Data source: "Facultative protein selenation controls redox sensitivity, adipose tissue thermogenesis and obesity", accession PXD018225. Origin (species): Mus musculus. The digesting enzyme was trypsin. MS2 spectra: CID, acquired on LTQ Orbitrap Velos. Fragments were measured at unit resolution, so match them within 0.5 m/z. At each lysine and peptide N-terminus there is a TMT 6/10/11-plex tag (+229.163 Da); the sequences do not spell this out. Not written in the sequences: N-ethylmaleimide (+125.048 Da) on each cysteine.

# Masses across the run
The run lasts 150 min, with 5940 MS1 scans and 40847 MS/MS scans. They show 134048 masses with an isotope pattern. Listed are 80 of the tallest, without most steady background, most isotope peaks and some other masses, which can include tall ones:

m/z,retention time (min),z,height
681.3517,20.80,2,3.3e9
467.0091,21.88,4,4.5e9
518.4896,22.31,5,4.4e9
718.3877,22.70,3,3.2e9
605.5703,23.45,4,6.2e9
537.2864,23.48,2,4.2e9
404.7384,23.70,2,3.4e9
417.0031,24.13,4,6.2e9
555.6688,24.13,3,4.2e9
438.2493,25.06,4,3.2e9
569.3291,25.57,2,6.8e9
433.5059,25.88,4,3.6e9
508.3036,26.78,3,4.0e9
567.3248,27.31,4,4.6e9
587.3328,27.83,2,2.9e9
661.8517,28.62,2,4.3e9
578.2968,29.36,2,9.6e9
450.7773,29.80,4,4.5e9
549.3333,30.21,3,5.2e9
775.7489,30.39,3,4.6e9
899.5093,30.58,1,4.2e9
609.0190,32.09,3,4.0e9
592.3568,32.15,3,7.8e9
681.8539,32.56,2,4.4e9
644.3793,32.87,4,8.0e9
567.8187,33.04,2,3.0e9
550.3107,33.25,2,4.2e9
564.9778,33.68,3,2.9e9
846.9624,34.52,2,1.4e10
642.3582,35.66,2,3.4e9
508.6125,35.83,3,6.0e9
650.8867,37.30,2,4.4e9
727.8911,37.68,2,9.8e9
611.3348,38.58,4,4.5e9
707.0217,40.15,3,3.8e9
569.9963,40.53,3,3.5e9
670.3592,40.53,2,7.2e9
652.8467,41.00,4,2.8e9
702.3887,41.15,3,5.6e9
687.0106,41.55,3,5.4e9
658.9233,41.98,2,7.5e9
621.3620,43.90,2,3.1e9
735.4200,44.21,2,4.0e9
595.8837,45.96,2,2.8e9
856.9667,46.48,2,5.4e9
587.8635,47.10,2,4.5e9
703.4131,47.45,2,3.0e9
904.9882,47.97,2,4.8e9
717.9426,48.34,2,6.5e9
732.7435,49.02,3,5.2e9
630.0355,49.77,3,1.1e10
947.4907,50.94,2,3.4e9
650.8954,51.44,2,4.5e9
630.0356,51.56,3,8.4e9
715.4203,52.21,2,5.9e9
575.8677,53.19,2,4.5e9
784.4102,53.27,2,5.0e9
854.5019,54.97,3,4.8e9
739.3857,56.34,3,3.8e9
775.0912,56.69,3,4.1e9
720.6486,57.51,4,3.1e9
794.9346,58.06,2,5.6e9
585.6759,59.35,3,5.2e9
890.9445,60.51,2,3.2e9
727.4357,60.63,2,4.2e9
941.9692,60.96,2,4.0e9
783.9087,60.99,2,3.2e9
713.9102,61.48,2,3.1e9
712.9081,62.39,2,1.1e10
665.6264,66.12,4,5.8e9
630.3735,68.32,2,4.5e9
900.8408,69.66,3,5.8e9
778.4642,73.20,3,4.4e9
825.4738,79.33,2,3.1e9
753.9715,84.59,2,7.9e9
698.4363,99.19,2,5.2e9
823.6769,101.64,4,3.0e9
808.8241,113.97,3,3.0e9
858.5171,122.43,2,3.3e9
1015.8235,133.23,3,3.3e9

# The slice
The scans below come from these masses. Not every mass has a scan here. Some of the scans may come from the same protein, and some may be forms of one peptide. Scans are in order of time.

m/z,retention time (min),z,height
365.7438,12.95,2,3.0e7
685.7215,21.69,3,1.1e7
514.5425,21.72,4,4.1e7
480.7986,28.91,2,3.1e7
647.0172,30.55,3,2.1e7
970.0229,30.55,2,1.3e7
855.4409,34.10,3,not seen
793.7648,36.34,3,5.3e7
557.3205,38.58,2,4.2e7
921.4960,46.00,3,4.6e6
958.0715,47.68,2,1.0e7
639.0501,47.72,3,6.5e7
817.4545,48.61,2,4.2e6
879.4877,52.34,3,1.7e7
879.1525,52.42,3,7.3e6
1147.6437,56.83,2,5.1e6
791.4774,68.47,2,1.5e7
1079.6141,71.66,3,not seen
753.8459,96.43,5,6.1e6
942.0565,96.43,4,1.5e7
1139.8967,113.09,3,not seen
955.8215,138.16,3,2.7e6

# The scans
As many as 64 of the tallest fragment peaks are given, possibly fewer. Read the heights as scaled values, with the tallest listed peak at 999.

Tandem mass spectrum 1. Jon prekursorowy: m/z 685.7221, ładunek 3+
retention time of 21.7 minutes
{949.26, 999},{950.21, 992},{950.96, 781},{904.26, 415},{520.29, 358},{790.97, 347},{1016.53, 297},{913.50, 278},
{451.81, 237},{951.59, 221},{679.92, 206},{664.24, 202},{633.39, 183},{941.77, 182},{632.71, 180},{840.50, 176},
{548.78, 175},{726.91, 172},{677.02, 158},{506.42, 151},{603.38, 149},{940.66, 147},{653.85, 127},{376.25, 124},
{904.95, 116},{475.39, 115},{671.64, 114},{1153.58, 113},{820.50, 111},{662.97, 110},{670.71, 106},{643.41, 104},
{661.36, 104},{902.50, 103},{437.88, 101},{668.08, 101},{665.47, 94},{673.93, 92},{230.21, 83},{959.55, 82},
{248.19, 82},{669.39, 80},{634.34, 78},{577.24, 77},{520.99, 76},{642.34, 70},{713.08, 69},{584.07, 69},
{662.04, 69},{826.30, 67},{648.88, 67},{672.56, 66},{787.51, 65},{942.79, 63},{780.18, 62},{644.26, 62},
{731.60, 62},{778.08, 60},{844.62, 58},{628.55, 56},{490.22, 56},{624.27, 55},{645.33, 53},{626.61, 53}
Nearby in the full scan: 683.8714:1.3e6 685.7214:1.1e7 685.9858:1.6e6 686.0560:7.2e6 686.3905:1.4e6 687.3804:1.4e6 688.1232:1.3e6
Candidate peptides:
- WKEHGCQQVK (high, 99%)
From: Protein-glutamine gamma-glutamyltransferase 2 (Tgm2, P21981)
Peak assignments: 376.25 (y(1)+), 451.81 (b(3)++), 475.39 (y(2)+), 520.29 (b(4)++), 548.78 (b(5)++), 577.24 (y(7)++), 603.38 (y(3)+), 653.85 (b(6)-H2O++), 662.97 (b(6)++), 679.92 (prec-H2O+++), 726.91 (b(7)++), 731.60 (y(4)+), 790.97 (b(8)++), 820.50 (y(9)++), 840.50 (b(9)++), 902.50 (b(3)+), 959.55 (y(5)+), 1016.53 (y(6)+), 1153.58 (y(7)+)

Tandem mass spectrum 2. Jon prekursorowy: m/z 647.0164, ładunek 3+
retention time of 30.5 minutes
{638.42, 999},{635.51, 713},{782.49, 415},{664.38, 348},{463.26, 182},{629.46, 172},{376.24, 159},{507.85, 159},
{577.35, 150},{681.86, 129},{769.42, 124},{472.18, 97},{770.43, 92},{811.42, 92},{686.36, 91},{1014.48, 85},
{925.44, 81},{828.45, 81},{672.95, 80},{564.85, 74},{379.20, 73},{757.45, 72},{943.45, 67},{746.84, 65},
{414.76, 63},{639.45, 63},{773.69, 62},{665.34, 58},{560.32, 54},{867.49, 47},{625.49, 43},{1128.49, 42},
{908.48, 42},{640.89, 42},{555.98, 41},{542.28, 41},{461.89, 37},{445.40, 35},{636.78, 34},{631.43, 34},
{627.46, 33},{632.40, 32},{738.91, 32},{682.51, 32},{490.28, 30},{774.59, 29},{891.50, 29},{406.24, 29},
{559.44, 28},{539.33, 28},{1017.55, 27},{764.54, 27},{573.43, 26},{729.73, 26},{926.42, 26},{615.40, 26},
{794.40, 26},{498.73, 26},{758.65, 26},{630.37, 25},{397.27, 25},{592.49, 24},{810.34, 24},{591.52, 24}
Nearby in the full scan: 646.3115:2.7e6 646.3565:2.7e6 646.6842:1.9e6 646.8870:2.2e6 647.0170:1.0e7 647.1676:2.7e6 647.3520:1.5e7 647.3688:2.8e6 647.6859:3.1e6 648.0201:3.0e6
Candidate peptides:
- TANGLAADANFSNSK (high, 99%)
From: Leucine zipper protein 1 (Luzp1, Q8R4U7)
Peak assignments: 376.24 (y(1)+), 414.76 (b(7)++), 463.26 (y(2)+), 472.18 (b(8)++), 507.85 (b(9)++), 560.32 (y(3)-NH3+), 573.43 (b(4)+), 577.35 (y(3)+), 627.46 (y(10)++), 629.46 (b(11)-H2O++), 638.42 (b(11)++), 664.38 (y(4)+), 665.34 (y(4)+ isotope), 681.86 (b(12)++), 686.36 (b(5)+), 757.45 (b(6)+), 758.65 (b(6)+ isotope), 769.42 (y(13)++), 782.49 (b(14)++), 794.40 (y(5)-NH3+), 811.42 (y(5)+), 828.45 (b(7)+), 908.48 (y(6)-NH3+), 925.44 (y(6)+), 943.45 (b(8)+), 1014.48 (b(9)+), 1128.49 (b(10)+)

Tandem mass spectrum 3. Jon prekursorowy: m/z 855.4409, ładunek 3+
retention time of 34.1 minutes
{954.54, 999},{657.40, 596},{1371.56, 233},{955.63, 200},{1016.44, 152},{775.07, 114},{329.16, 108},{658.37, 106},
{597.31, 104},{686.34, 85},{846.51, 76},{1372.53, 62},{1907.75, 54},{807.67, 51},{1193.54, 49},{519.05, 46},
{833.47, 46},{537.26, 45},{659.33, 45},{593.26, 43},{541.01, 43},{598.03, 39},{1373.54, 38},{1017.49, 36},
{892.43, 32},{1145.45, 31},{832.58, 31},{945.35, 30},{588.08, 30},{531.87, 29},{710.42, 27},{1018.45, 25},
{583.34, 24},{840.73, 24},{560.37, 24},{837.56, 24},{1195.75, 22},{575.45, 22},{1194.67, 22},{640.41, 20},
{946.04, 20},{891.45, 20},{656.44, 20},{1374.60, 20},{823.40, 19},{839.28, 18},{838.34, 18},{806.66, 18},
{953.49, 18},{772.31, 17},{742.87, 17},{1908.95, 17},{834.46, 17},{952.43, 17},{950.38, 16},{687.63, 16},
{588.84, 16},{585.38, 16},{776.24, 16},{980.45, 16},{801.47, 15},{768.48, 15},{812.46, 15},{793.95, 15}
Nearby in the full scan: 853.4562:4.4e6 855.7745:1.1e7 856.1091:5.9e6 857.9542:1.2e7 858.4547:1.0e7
Candidate peptides:
- RVGDPPQTLPEEPMEVQGAER (fairly high, 90%)
From: Large proline-rich protein BAG6 (Bag6, Q9Z1R2)
Peak assignments: 329.16 (b(4)++), 541.01 (b(8)++), 560.37 (y(5)+), 597.31 (b(9)++), 640.41 (b(4)-NH3+), 657.40 (b(4)+), 658.37 (b(4)+ isotope), 686.34 (y(12)++), 710.42 (b(11)++), 775.07 (b(12)++), 833.47 (b(6)-H2O+), 954.54 (y(17)++), 1016.44 (y(9)+), 1017.49 (y(9)+ isotope), 1145.45 (y(10)+), 1193.54 (b(9)+), 1194.67 (b(9)+ isotope), 1195.75 (b(20)++), 1371.56 (y(12)+), 1372.53 (y(12)+ isotope), 1907.75 (y(17)+), 1908.95 (y(17)+ isotope)

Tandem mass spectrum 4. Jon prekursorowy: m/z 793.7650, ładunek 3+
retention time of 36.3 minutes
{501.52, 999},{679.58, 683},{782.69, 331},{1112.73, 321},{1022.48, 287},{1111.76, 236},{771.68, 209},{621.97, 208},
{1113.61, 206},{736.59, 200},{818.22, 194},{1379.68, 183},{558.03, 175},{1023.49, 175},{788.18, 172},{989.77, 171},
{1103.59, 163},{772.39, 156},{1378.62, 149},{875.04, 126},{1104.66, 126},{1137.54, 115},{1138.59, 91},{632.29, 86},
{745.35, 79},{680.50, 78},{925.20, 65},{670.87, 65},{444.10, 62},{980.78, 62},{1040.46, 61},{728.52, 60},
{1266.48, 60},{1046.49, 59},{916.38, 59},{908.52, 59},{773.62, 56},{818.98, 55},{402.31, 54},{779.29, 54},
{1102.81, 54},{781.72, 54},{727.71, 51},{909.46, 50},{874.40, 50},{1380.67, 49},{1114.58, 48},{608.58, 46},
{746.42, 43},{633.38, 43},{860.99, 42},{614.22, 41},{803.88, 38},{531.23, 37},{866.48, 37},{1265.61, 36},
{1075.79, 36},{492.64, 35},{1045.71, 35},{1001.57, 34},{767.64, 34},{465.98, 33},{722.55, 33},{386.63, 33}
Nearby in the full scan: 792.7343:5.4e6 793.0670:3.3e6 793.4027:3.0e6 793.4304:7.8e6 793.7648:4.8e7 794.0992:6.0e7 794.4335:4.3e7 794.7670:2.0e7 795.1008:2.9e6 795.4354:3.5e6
Candidate peptides:
- AKNNDLQDNYLTELNR (high, 99%)
From: Leucine zipper protein 1 (Luzp1, Q8R4U7)
Peak assignments: 402.31 (y(3)+), 501.52 (b(5)++), 531.23 (y(4)+), 558.03 (b(6)++), 614.22 (y(5)-H2O+), 621.97 (b(7)++), 632.29 (y(5)+), 679.58 (b(8)++), 736.59 (b(9)++), 745.35 (y(6)+), 746.42 (y(6)+ isotope), 772.39 (b(3)+), 818.22 (b(10)++), 874.40 (b(11)++), 908.52 (y(7)+), 989.77 (b(13)++), 1001.57 (b(5)+), 1022.48 (y(8)+), 1023.49 (y(8)+ isotope), 1137.54 (y(9)+), 1138.59 (y(9)+ isotope), 1265.61 (y(10)+), 1378.62 (y(11)+)

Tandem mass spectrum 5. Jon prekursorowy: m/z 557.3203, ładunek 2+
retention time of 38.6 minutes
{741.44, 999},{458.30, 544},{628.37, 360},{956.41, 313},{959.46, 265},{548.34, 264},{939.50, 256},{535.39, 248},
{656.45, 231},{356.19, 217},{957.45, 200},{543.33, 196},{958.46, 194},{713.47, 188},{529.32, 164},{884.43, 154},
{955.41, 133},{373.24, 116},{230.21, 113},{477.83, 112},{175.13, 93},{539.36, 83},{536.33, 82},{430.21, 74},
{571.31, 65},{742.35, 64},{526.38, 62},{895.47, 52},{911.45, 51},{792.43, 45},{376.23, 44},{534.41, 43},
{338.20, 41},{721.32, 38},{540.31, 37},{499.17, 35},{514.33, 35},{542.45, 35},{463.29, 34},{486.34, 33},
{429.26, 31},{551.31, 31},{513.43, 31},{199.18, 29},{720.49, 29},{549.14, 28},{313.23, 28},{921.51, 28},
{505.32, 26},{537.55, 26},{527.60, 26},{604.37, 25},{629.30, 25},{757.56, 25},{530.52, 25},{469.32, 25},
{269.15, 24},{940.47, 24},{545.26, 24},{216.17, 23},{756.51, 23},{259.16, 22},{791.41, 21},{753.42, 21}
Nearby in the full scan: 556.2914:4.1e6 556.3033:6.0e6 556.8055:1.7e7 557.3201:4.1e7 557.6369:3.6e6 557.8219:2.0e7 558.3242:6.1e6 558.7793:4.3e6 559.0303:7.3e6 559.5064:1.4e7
Candidate peptides:
- CLGIPTR (high, 99%)
From: Protein-glutamine gamma-glutamyltransferase 2 (Tgm2, P21981) (or a close relative)
Peak assignments: 175.13 (y(1)+), 259.16 (y(2)-NH3+), 356.19 (y(3)-NH3+), 373.24 (y(3)+), 430.21 (a(1)+), 458.30 (b(1)+), 469.32 (y(4)-NH3+), 486.34 (y(4)+), 526.38 (y(5)-NH3+), 543.33 (y(5)+ or a(2)+), 548.34 (prec-H2O++), 571.31 (b(2)+), 628.37 (b(3)+), 629.30 (b(3)+ isotope), 656.45 (y(6)+), 713.47 (a(4)+), 741.44 (b(4)+), 742.35 (b(4)+ isotope), 921.51 (b(6)-H2O+), 939.50 (b(6)+), 940.47 (b(6)+ isotope)

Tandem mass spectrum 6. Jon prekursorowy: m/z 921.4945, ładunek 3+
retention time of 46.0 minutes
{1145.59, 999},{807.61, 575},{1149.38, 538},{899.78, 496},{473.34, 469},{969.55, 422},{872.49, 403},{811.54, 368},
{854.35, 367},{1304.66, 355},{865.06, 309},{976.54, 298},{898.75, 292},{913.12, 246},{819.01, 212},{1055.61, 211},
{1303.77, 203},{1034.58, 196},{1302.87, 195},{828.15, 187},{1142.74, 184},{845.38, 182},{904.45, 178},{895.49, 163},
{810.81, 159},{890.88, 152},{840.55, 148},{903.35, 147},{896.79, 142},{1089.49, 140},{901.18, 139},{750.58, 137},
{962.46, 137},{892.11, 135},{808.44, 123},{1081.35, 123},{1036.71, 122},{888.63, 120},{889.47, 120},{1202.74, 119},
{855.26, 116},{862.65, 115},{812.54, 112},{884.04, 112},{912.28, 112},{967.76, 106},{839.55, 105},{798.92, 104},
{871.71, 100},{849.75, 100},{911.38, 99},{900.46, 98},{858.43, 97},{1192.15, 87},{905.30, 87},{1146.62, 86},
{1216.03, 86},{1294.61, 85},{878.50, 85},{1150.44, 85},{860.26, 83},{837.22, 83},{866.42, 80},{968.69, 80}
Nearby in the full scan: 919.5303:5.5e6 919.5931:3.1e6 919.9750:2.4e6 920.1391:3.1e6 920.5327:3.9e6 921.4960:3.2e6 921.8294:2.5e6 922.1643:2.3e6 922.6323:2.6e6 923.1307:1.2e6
Candidate peptides:
- ENPYGEDDNKSPFPLQPK (high, 99%)
From: Integrator complex subunit 14 (Ints14, Q8R3P6)
Peak assignments: 473.34 (y(2)+), 750.58 (y(9)++), 807.61 (y(10)++), 811.54 (y(5)+), 812.54 (y(5)+ isotope), 854.35 (b(11)++), 865.06 (y(11)++), 903.35 (b(12)++), 976.54 (b(13)++), 1034.58 (b(7)+), 1055.61 (y(7)+), 1142.74 (y(8)+), 1145.59 (y(16)++ or b(16)++), 1149.38 (b(8)+), 1150.44 (b(8)+ isotope), 1202.74 (y(17)++)

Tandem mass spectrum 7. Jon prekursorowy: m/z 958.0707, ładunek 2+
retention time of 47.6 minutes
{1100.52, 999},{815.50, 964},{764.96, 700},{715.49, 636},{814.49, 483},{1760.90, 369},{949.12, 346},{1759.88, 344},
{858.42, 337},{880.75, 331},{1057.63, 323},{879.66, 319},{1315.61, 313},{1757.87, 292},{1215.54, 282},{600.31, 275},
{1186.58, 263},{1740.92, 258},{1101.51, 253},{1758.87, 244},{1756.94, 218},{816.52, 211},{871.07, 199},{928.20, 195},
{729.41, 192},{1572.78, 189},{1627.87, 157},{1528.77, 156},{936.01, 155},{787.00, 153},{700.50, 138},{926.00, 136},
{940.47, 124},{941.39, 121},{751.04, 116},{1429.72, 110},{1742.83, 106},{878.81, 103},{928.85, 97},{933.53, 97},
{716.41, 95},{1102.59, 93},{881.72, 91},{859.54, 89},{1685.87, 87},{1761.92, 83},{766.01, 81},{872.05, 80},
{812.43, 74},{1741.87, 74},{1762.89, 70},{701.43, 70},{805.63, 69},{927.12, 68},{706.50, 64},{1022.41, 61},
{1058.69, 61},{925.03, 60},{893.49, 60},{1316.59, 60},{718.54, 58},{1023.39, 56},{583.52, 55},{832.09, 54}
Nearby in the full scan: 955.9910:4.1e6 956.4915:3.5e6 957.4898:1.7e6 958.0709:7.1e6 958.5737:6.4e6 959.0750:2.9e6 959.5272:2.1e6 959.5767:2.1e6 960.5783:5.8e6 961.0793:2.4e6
Candidate peptides:
- LKDLEEENVVLR (high, 99%)
From: Trafficking kinesin-binding protein 1 (Trak1, Q6PD31)
Peak assignments: 600.31 (y(5)+), 700.50 (b(2)+), 701.43 (b(2)+ isotope), 715.49 (b(8)++), 729.41 (y(6)+), 764.96 (b(9)++), 787.00 (y(11)++), 814.49 (b(10)++), 815.50 (b(3)+), 816.52 (b(3)+ isotope), 858.42 (y(7)+), 859.54 (y(7)+ isotope), 871.07 (b(11)++), 949.12 (prec-H2O++), 1057.63 (b(5)+), 1058.69 (b(5)+ isotope), 1100.52 (y(9)+), 1101.51 (y(9)+ isotope), 1186.58 (b(6)+), 1215.54 (y(10)+), 1315.61 (b(7)+), 1316.59 (b(7)+ isotope), 1429.72 (b(8)+), 1528.77 (b(9)+), 1572.78 (y(11)+), 1627.87 (b(10)+), 1740.92 (b(11)+), 1741.87 (b(11)+ isotope)

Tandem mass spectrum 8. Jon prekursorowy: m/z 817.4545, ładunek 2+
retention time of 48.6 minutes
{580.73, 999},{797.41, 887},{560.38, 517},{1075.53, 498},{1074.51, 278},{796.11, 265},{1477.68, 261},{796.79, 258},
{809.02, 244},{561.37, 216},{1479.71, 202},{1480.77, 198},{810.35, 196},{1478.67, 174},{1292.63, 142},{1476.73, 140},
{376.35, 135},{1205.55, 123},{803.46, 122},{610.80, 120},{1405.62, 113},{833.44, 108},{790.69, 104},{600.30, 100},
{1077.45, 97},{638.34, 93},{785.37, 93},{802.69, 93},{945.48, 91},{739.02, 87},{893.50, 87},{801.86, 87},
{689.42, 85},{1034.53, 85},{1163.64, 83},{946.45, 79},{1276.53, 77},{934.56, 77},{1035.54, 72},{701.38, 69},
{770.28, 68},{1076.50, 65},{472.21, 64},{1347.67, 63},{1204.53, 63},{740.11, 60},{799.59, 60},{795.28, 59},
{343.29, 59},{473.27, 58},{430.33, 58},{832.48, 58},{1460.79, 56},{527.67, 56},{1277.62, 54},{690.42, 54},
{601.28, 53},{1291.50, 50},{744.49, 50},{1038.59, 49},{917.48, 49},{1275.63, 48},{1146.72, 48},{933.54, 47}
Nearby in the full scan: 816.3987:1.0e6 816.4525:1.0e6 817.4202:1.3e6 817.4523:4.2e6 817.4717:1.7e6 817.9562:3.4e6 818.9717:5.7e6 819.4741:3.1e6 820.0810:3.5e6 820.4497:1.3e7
Candidate peptides:
- LEQTSSSLEAALR (fairly high, 90%)
From: Caskin-2 (Caskin2, Q8VHK1)
Peak assignments: 343.29 (b(1)+), 430.33 (y(4)+), 472.21 (b(2)+), 600.30 (b(3)+), 701.38 (b(4)+), 770.28 (b(5)-H2O+), 933.54 (y(9)+), 934.56 (a(7)+), 945.48 (b(7)-NH3+), 1034.53 (y(10)+), 1075.53 (b(8)+), 1076.50 (b(8)+ isotope), 1204.53 (b(9)+), 1275.63 (b(10)+), 1291.50 (y(12)+)

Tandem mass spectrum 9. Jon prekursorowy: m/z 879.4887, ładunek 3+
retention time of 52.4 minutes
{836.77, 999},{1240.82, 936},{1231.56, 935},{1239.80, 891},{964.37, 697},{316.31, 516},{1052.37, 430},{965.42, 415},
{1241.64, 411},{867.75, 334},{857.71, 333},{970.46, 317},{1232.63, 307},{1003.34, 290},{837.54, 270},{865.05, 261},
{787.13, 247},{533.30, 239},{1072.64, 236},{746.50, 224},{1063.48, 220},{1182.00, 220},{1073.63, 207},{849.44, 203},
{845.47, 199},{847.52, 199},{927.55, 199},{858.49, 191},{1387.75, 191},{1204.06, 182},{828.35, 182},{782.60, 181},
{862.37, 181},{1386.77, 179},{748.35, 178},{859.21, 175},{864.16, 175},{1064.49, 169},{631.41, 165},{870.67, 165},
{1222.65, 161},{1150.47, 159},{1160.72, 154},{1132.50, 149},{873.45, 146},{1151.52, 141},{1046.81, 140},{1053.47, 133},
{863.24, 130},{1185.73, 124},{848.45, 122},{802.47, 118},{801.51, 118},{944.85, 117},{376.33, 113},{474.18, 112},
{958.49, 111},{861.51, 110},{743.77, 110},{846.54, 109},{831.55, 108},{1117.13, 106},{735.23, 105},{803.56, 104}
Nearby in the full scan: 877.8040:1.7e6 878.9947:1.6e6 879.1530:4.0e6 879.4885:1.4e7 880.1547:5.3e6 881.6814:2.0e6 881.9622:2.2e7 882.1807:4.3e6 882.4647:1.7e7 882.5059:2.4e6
Candidate peptides:
- SSESQTDVSVSNLNLVDKVR as its M+1 isotope (fairly high, 85%)
- SSESQTDVSVSN(+0.98)LNLVDKVR (very low, 10%)
A deamidated peptide is hard to tell from a heavier isotope of the unmodified one.
From: Trafficking kinesin-binding protein 1 (Trak1, Q6PD31)
Peak assignments for the first candidate: 316.31 (y(3)++), 533.30 (b(3)+), 631.41 (y(3)+), 743.77 (y(11)++), 746.50 (y(4)+), 748.35 (b(5)+), 782.60 (b(13)++), 787.13 (y(12)++), 836.77 (y(13)++), 845.47 (y(5)+), 846.54 (y(5)+ isotope), 849.44 (b(6)+), 873.45 (prec-H2O+++), 944.85 (y(15)++), 958.49 (y(6)+), 964.37 (b(7)+), 965.42 (b(7)+ isotope), 1052.37 (y(17)++), 1063.48 (b(8)+), 1064.49 (b(8)+ isotope), 1072.64 (y(7)+), 1132.50 (b(9)-H2O+), 1150.47 (b(9)+), 1151.52 (b(9)+ isotope), 1185.73 (y(8)+), 1231.56 (b(19)++ or b(10)-H2O+), 1386.77 (y(10)+), 1387.75 (y(10)+ isotope)

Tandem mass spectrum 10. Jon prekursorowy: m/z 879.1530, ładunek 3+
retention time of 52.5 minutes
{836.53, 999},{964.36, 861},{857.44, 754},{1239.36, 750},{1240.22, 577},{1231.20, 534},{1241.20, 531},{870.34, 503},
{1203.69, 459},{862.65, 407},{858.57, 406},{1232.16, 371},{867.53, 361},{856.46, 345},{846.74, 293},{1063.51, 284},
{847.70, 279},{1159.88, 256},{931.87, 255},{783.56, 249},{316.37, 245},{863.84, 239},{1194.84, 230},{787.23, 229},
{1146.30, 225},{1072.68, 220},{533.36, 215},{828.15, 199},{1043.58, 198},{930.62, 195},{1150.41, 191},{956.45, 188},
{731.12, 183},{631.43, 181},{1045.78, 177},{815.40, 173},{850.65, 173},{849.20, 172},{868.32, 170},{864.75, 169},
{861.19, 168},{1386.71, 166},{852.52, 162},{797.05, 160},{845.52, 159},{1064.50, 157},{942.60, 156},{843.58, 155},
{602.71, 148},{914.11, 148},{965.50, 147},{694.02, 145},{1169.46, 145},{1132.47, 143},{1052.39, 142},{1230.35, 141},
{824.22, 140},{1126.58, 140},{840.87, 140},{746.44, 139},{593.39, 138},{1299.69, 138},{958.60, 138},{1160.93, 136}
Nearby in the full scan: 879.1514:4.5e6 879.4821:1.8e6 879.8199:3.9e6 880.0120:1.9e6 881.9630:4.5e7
Candidate peptides:
- SSESQTDVSVSNLNLVDKVR (high, 99%)
From: Trafficking kinesin-binding protein 1 (Trak1, Q6PD31)
Peak assignments: 316.37 (y(3)++), 533.36 (b(3)+), 593.39 (y(8)++), 631.43 (y(3)+), 694.02 (y(10)++), 746.44 (y(4)+), 787.23 (y(12)++), 836.53 (y(13)++), 845.52 (y(5)+), 958.60 (y(6)+), 964.36 (b(7)+), 965.50 (b(7)+ isotope), 1052.39 (y(17)++), 1063.51 (b(8)+), 1064.50 (b(8)+ isotope), 1072.68 (y(7)+), 1132.47 (b(9)-H2O+), 1150.41 (b(9)+), 1231.20 (b(19)++), 1299.69 (y(9)+), 1386.71 (y(10)+)

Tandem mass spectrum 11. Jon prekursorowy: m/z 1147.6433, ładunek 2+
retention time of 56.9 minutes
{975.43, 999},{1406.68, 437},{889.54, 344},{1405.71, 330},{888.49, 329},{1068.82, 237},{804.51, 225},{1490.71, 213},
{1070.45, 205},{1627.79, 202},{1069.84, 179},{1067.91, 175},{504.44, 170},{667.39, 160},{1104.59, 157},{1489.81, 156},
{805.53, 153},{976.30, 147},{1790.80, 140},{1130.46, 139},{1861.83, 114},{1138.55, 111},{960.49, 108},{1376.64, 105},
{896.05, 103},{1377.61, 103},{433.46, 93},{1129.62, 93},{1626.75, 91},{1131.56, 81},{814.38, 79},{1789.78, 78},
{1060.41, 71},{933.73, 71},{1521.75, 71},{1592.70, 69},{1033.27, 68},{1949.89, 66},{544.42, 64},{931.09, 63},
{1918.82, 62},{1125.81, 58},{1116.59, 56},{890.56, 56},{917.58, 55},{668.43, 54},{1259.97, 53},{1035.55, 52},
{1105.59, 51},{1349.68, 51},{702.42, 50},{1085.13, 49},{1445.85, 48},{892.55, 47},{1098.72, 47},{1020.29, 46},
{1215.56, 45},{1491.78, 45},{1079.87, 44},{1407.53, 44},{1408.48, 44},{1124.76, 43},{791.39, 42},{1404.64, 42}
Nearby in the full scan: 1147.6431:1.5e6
Candidate peptides:
- DKADFCIIHYAGK as its M+1 isotope (high, 99%)
From: Myosin-9 (Myh9, Q8VDD5) (or a close relative)
Peak assignments: 433.46 (y(2)+), 504.44 (y(3)+), 667.39 (y(4)+), 668.43 (y(4)+ isotope), 702.42 (b(2)+), 804.51 (y(5)+), 888.49 (b(4)+), 917.58 (y(6)+), 931.09 (b(11)++), 975.43 (y(12)++), 1035.55 (b(5)+), 1376.64 (b(7)+), 1377.61 (b(7)+ isotope), 1405.71 (y(9)+), 1489.81 (b(8)+), 1626.75 (b(9)+), 1789.78 (b(10)+)

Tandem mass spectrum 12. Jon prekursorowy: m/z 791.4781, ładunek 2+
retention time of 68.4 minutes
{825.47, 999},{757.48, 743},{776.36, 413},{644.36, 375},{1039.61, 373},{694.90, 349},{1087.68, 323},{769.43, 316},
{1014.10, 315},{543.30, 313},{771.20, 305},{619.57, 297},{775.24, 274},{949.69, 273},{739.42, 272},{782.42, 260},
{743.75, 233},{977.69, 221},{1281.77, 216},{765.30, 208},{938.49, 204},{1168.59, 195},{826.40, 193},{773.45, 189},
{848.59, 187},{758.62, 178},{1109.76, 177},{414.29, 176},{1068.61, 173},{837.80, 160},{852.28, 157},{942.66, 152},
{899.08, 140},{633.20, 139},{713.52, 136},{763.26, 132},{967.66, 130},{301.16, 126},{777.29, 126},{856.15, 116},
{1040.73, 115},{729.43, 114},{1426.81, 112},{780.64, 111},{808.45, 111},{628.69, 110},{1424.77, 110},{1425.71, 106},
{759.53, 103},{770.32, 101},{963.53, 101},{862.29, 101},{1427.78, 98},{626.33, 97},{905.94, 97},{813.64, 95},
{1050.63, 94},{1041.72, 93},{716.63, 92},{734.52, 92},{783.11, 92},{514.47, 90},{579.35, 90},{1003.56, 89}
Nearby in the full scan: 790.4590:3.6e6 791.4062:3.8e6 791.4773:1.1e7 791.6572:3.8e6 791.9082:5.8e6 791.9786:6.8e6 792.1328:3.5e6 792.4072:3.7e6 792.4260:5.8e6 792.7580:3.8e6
Candidate peptides:
- ALETIPITPIER (high, 99%)
From: Bridge-like lipid transfer protein family member 1 (Bltp1, A2AAE1)
Peak assignments: 301.16 (b(1)+), 414.29 (b(2)+), 543.30 (b(3)+), 626.33 (b(4)-H2O+), 644.36 (b(4)+), 729.43 (a(5)+), 739.42 (b(5)-H2O+), 757.48 (b(5)+), 758.62 (b(5)+ isotope), 782.42 (prec-H2O++), 808.45 (y(7)-NH3+), 825.47 (y(7)+), 826.40 (y(7)+ isotope), 938.49 (y(8)+), 967.66 (b(7)+), 1039.61 (y(9)+), 1040.73 (y(9)+ isotope), 1050.63 (b(8)-H2O+), 1068.61 (b(8)+), 1168.59 (y(10)+), 1281.77 (y(11)+)

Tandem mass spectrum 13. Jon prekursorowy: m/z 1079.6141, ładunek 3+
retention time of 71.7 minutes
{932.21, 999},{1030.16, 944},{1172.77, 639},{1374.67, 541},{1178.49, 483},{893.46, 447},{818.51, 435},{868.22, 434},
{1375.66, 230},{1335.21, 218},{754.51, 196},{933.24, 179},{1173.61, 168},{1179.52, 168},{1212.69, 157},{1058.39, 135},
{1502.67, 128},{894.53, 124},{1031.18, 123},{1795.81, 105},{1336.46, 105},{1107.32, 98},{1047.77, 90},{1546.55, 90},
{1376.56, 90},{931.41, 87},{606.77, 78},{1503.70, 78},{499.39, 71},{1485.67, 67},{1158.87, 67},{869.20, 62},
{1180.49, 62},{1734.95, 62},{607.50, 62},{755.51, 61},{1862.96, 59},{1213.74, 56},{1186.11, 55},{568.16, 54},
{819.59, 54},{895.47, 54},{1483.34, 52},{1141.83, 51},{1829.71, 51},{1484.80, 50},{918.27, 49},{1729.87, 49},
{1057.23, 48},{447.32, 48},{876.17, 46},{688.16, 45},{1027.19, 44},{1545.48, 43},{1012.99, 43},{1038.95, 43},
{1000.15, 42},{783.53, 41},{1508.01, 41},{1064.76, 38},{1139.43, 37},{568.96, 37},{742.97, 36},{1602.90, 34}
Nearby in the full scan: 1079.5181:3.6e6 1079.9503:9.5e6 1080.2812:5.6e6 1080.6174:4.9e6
Candidate peptides:
- KAVQGGAAAPVVGAVQPVPGMPPMPQAPR (fairly high, 90%)
From: U1 small nuclear ribonucleoprotein A (Snrpa, Q62189)
Peak assignments: 447.32 (y(8)++), 568.16 (y(5)+), 606.77 (b(9)++), 754.51 (b(12)++), 818.51 (b(14)++), 868.22 (b(15)++), 893.46 (y(8)+), 894.53 (y(8)+ isotope), 932.21 (b(16)++), 1012.99 (y(20)++), 1030.16 (b(18)++), 1107.32 (b(20)++), 1172.77 (b(21)++), 1178.49 (y(11)+), 1179.52 (y(11)+ isotope), 1212.69 (b(9)+), 1213.74 (b(9)+ isotope), 1335.21 (b(24)++), 1374.67 (y(13)+), 1375.66 (y(13)+ isotope), 1483.34 (b(27)++), 1485.67 (y(14)-NH3+), 1502.67 (y(14)+), 1503.70 (y(14)+ isotope), 1508.01 (b(12)+), 1729.87 (y(17)+), 1734.95 (b(15)+), 1862.96 (b(16)+)

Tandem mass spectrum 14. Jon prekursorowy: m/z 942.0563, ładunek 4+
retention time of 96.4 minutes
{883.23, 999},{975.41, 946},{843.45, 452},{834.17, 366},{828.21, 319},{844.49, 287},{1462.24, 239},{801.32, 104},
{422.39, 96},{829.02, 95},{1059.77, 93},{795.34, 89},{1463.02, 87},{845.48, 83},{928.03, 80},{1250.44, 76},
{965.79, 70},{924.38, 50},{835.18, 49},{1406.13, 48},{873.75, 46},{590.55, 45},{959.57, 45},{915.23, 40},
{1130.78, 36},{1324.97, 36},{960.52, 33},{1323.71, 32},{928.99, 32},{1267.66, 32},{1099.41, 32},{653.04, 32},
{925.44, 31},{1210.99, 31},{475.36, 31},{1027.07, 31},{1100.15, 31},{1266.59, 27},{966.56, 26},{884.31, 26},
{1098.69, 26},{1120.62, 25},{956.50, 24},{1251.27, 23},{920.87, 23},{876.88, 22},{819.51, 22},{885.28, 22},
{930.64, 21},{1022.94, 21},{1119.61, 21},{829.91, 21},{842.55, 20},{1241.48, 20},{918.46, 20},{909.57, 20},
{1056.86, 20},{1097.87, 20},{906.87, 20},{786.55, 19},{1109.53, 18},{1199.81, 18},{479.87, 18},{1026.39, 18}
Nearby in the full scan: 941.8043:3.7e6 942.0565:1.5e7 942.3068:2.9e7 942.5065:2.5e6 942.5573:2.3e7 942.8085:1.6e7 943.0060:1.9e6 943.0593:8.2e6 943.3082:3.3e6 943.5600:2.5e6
Candidate peptides:
- KVPSSLQTKPSDLETTVFYIPGVDVK (high, 99%)
From: Bridge-like lipid transfer protein family member 1 (Bltp1, A2AAE1)
Peak assignments: 422.39 (y(6)++), 475.36 (y(2)+), 590.55 (y(3)+), 834.17 (b(17)+++), 843.45 (y(6)+), 844.49 (y(6)+ isotope), 883.23 (b(18)+++), 956.50 (y(7)+), 1059.77 (b(23)+++), 1119.61 (y(8)+), 1250.44 (b(17)++), 1266.59 (y(9)+), 1323.71 (b(18)++), 1462.24 (b(20)++)

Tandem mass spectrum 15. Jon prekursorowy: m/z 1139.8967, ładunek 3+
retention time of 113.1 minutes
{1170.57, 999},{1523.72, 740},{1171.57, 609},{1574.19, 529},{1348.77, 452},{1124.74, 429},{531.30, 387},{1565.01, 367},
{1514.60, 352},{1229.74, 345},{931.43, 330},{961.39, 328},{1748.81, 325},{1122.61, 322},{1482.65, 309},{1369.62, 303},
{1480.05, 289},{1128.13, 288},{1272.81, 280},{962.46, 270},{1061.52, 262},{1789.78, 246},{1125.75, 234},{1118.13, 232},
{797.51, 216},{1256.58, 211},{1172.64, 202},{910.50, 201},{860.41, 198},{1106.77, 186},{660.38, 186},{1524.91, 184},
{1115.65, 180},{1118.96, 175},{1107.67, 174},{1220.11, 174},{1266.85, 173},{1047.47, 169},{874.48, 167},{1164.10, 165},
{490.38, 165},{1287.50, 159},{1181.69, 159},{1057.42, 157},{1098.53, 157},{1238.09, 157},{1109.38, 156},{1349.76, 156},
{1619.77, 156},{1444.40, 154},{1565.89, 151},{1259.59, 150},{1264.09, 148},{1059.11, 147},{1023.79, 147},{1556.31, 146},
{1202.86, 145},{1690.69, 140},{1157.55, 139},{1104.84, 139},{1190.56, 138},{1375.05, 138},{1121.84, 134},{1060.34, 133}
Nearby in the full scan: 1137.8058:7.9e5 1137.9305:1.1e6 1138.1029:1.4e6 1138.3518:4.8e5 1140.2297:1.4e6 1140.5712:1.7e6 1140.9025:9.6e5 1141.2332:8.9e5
Candidate peptides:
- SLTPSPMNIPGSNQSSAMNSLLSSCVSTPR (low, 60%)
- another sequence or form (low, 40%)
From: Trafficking kinesin-binding protein 1 (Trak1, Q6PD31), if the peptide is right
Peak assignments: 531.30 (b(3)+), 874.48 (y(7)+), 961.39 (y(8)+), 1047.47 (y(19)++), 1057.42 (b(8)+ or y(9)-NH3+), 1124.74 (y(21)++), 1170.57 (b(9)+), 1171.57 (b(9)+ isotope), 1220.11 (b(22)-H2O++), 1238.09 (y(23)++), 1256.58 (y(11)-H2O+), 1272.81 (b(23)++), 1444.40 (y(27)++), 1480.05 (b(26)++), 1523.72 (b(27)++), 1565.01 (b(28)-H2O++), 1574.19 (b(28)++)

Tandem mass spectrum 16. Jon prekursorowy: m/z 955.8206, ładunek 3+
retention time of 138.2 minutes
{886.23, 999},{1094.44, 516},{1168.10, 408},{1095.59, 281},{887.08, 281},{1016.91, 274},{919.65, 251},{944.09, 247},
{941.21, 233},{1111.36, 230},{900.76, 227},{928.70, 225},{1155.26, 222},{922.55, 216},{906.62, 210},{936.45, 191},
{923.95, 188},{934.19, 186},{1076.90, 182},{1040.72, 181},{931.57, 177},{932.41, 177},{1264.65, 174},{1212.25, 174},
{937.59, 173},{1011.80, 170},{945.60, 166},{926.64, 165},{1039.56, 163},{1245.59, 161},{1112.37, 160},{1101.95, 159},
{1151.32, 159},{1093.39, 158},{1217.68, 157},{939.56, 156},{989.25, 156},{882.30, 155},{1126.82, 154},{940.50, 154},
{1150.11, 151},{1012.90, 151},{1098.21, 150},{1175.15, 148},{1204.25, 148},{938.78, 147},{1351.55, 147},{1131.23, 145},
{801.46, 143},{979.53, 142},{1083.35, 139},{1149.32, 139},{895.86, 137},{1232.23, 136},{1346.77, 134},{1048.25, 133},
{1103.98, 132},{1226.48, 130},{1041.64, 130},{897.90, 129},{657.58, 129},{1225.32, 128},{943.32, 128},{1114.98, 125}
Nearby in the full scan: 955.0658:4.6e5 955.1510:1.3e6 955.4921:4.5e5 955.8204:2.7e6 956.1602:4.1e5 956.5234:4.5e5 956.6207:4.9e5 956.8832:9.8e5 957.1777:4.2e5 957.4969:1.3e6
Candidate peptides: unknown

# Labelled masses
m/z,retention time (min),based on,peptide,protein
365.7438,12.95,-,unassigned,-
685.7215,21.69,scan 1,WKEHGCQQVK,Tgm2
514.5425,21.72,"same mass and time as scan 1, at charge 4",WKEHGCQQVK,Tgm2
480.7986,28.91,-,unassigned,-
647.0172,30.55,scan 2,TANGLAADANFSNSK,Luzp1
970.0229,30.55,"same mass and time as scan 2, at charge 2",TANGLAADANFSNSK,Luzp1
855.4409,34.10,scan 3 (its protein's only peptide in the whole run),RVGDPPQTLPEEPMEVQGAER,Bag6 (rests on one peptide)
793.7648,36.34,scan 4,AKNNDLQDNYLTELNR,Luzp1
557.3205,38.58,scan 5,CLGIPTR,Tgm2 (or a close relative)
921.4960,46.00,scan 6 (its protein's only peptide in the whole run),ENPYGEDDNKSPFPLQPK,Ints14 (rests on one peptide)
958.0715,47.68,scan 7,LKDLEEENVVLR,Trak1
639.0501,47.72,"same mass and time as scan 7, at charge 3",LKDLEEENVVLR,Trak1
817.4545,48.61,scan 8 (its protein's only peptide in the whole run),LEQTSSSLEAALR,Caskin2 (rests on one peptide)
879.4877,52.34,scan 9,SSESQTDVSVSNLNLVDKVR as its M+1 isotope,Trak1
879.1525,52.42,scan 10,SSESQTDVSVSNLNLVDKVR,Trak1
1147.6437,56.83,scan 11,DKADFCIIHYAGK as its M+1 isotope,Myh9 (or a close relative)
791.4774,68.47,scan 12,ALETIPITPIER,Bltp1
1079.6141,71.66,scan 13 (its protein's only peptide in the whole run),KAVQGGAAAPVVGAVQPVPGMPPMPQAPR,Snrpa (rests on one peptide)
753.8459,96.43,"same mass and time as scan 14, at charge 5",KVPSSLQTKPSDLETTVFYIPGVDVK,Bltp1
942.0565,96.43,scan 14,KVPSSLQTKPSDLETTVFYIPGVDVK,Bltp1
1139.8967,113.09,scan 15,SLTPSPMNIPGSNQSSAMNSLLSSCVSTPR (uncertain),"Trak1, if the peptide is right"
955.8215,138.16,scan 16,unassigned,-

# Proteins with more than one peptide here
- Scans 1 and 5: 2 peptides of Protein-glutamine gamma-glutamyltransferase 2 (Tgm2, P21981). These scans cover residues 264-273 and 290-296 of its 686 residues. 1 of the peptides could also come from a close relative.
- Scans 2 and 4: 2 peptides of Leucine zipper protein 1 (Luzp1, Q8R4U7). These scans cover residues 318-333 and 585-599 of its 1068 residues.
- Scans 7, 9 and 10: 2 peptides of Trafficking kinesin-binding protein 1 (Trak1, Q6PD31). These scans cover residues 216-227 and 827-846 of its 939 residues. Scan 15 may belong here too.
- Scans 12 and 14: 2 peptides of Bridge-like lipid transfer protein family member 1 (Bltp1, A2AAE1). These scans cover residues 3857-3882 and 3989-4000 of its 5005 residues.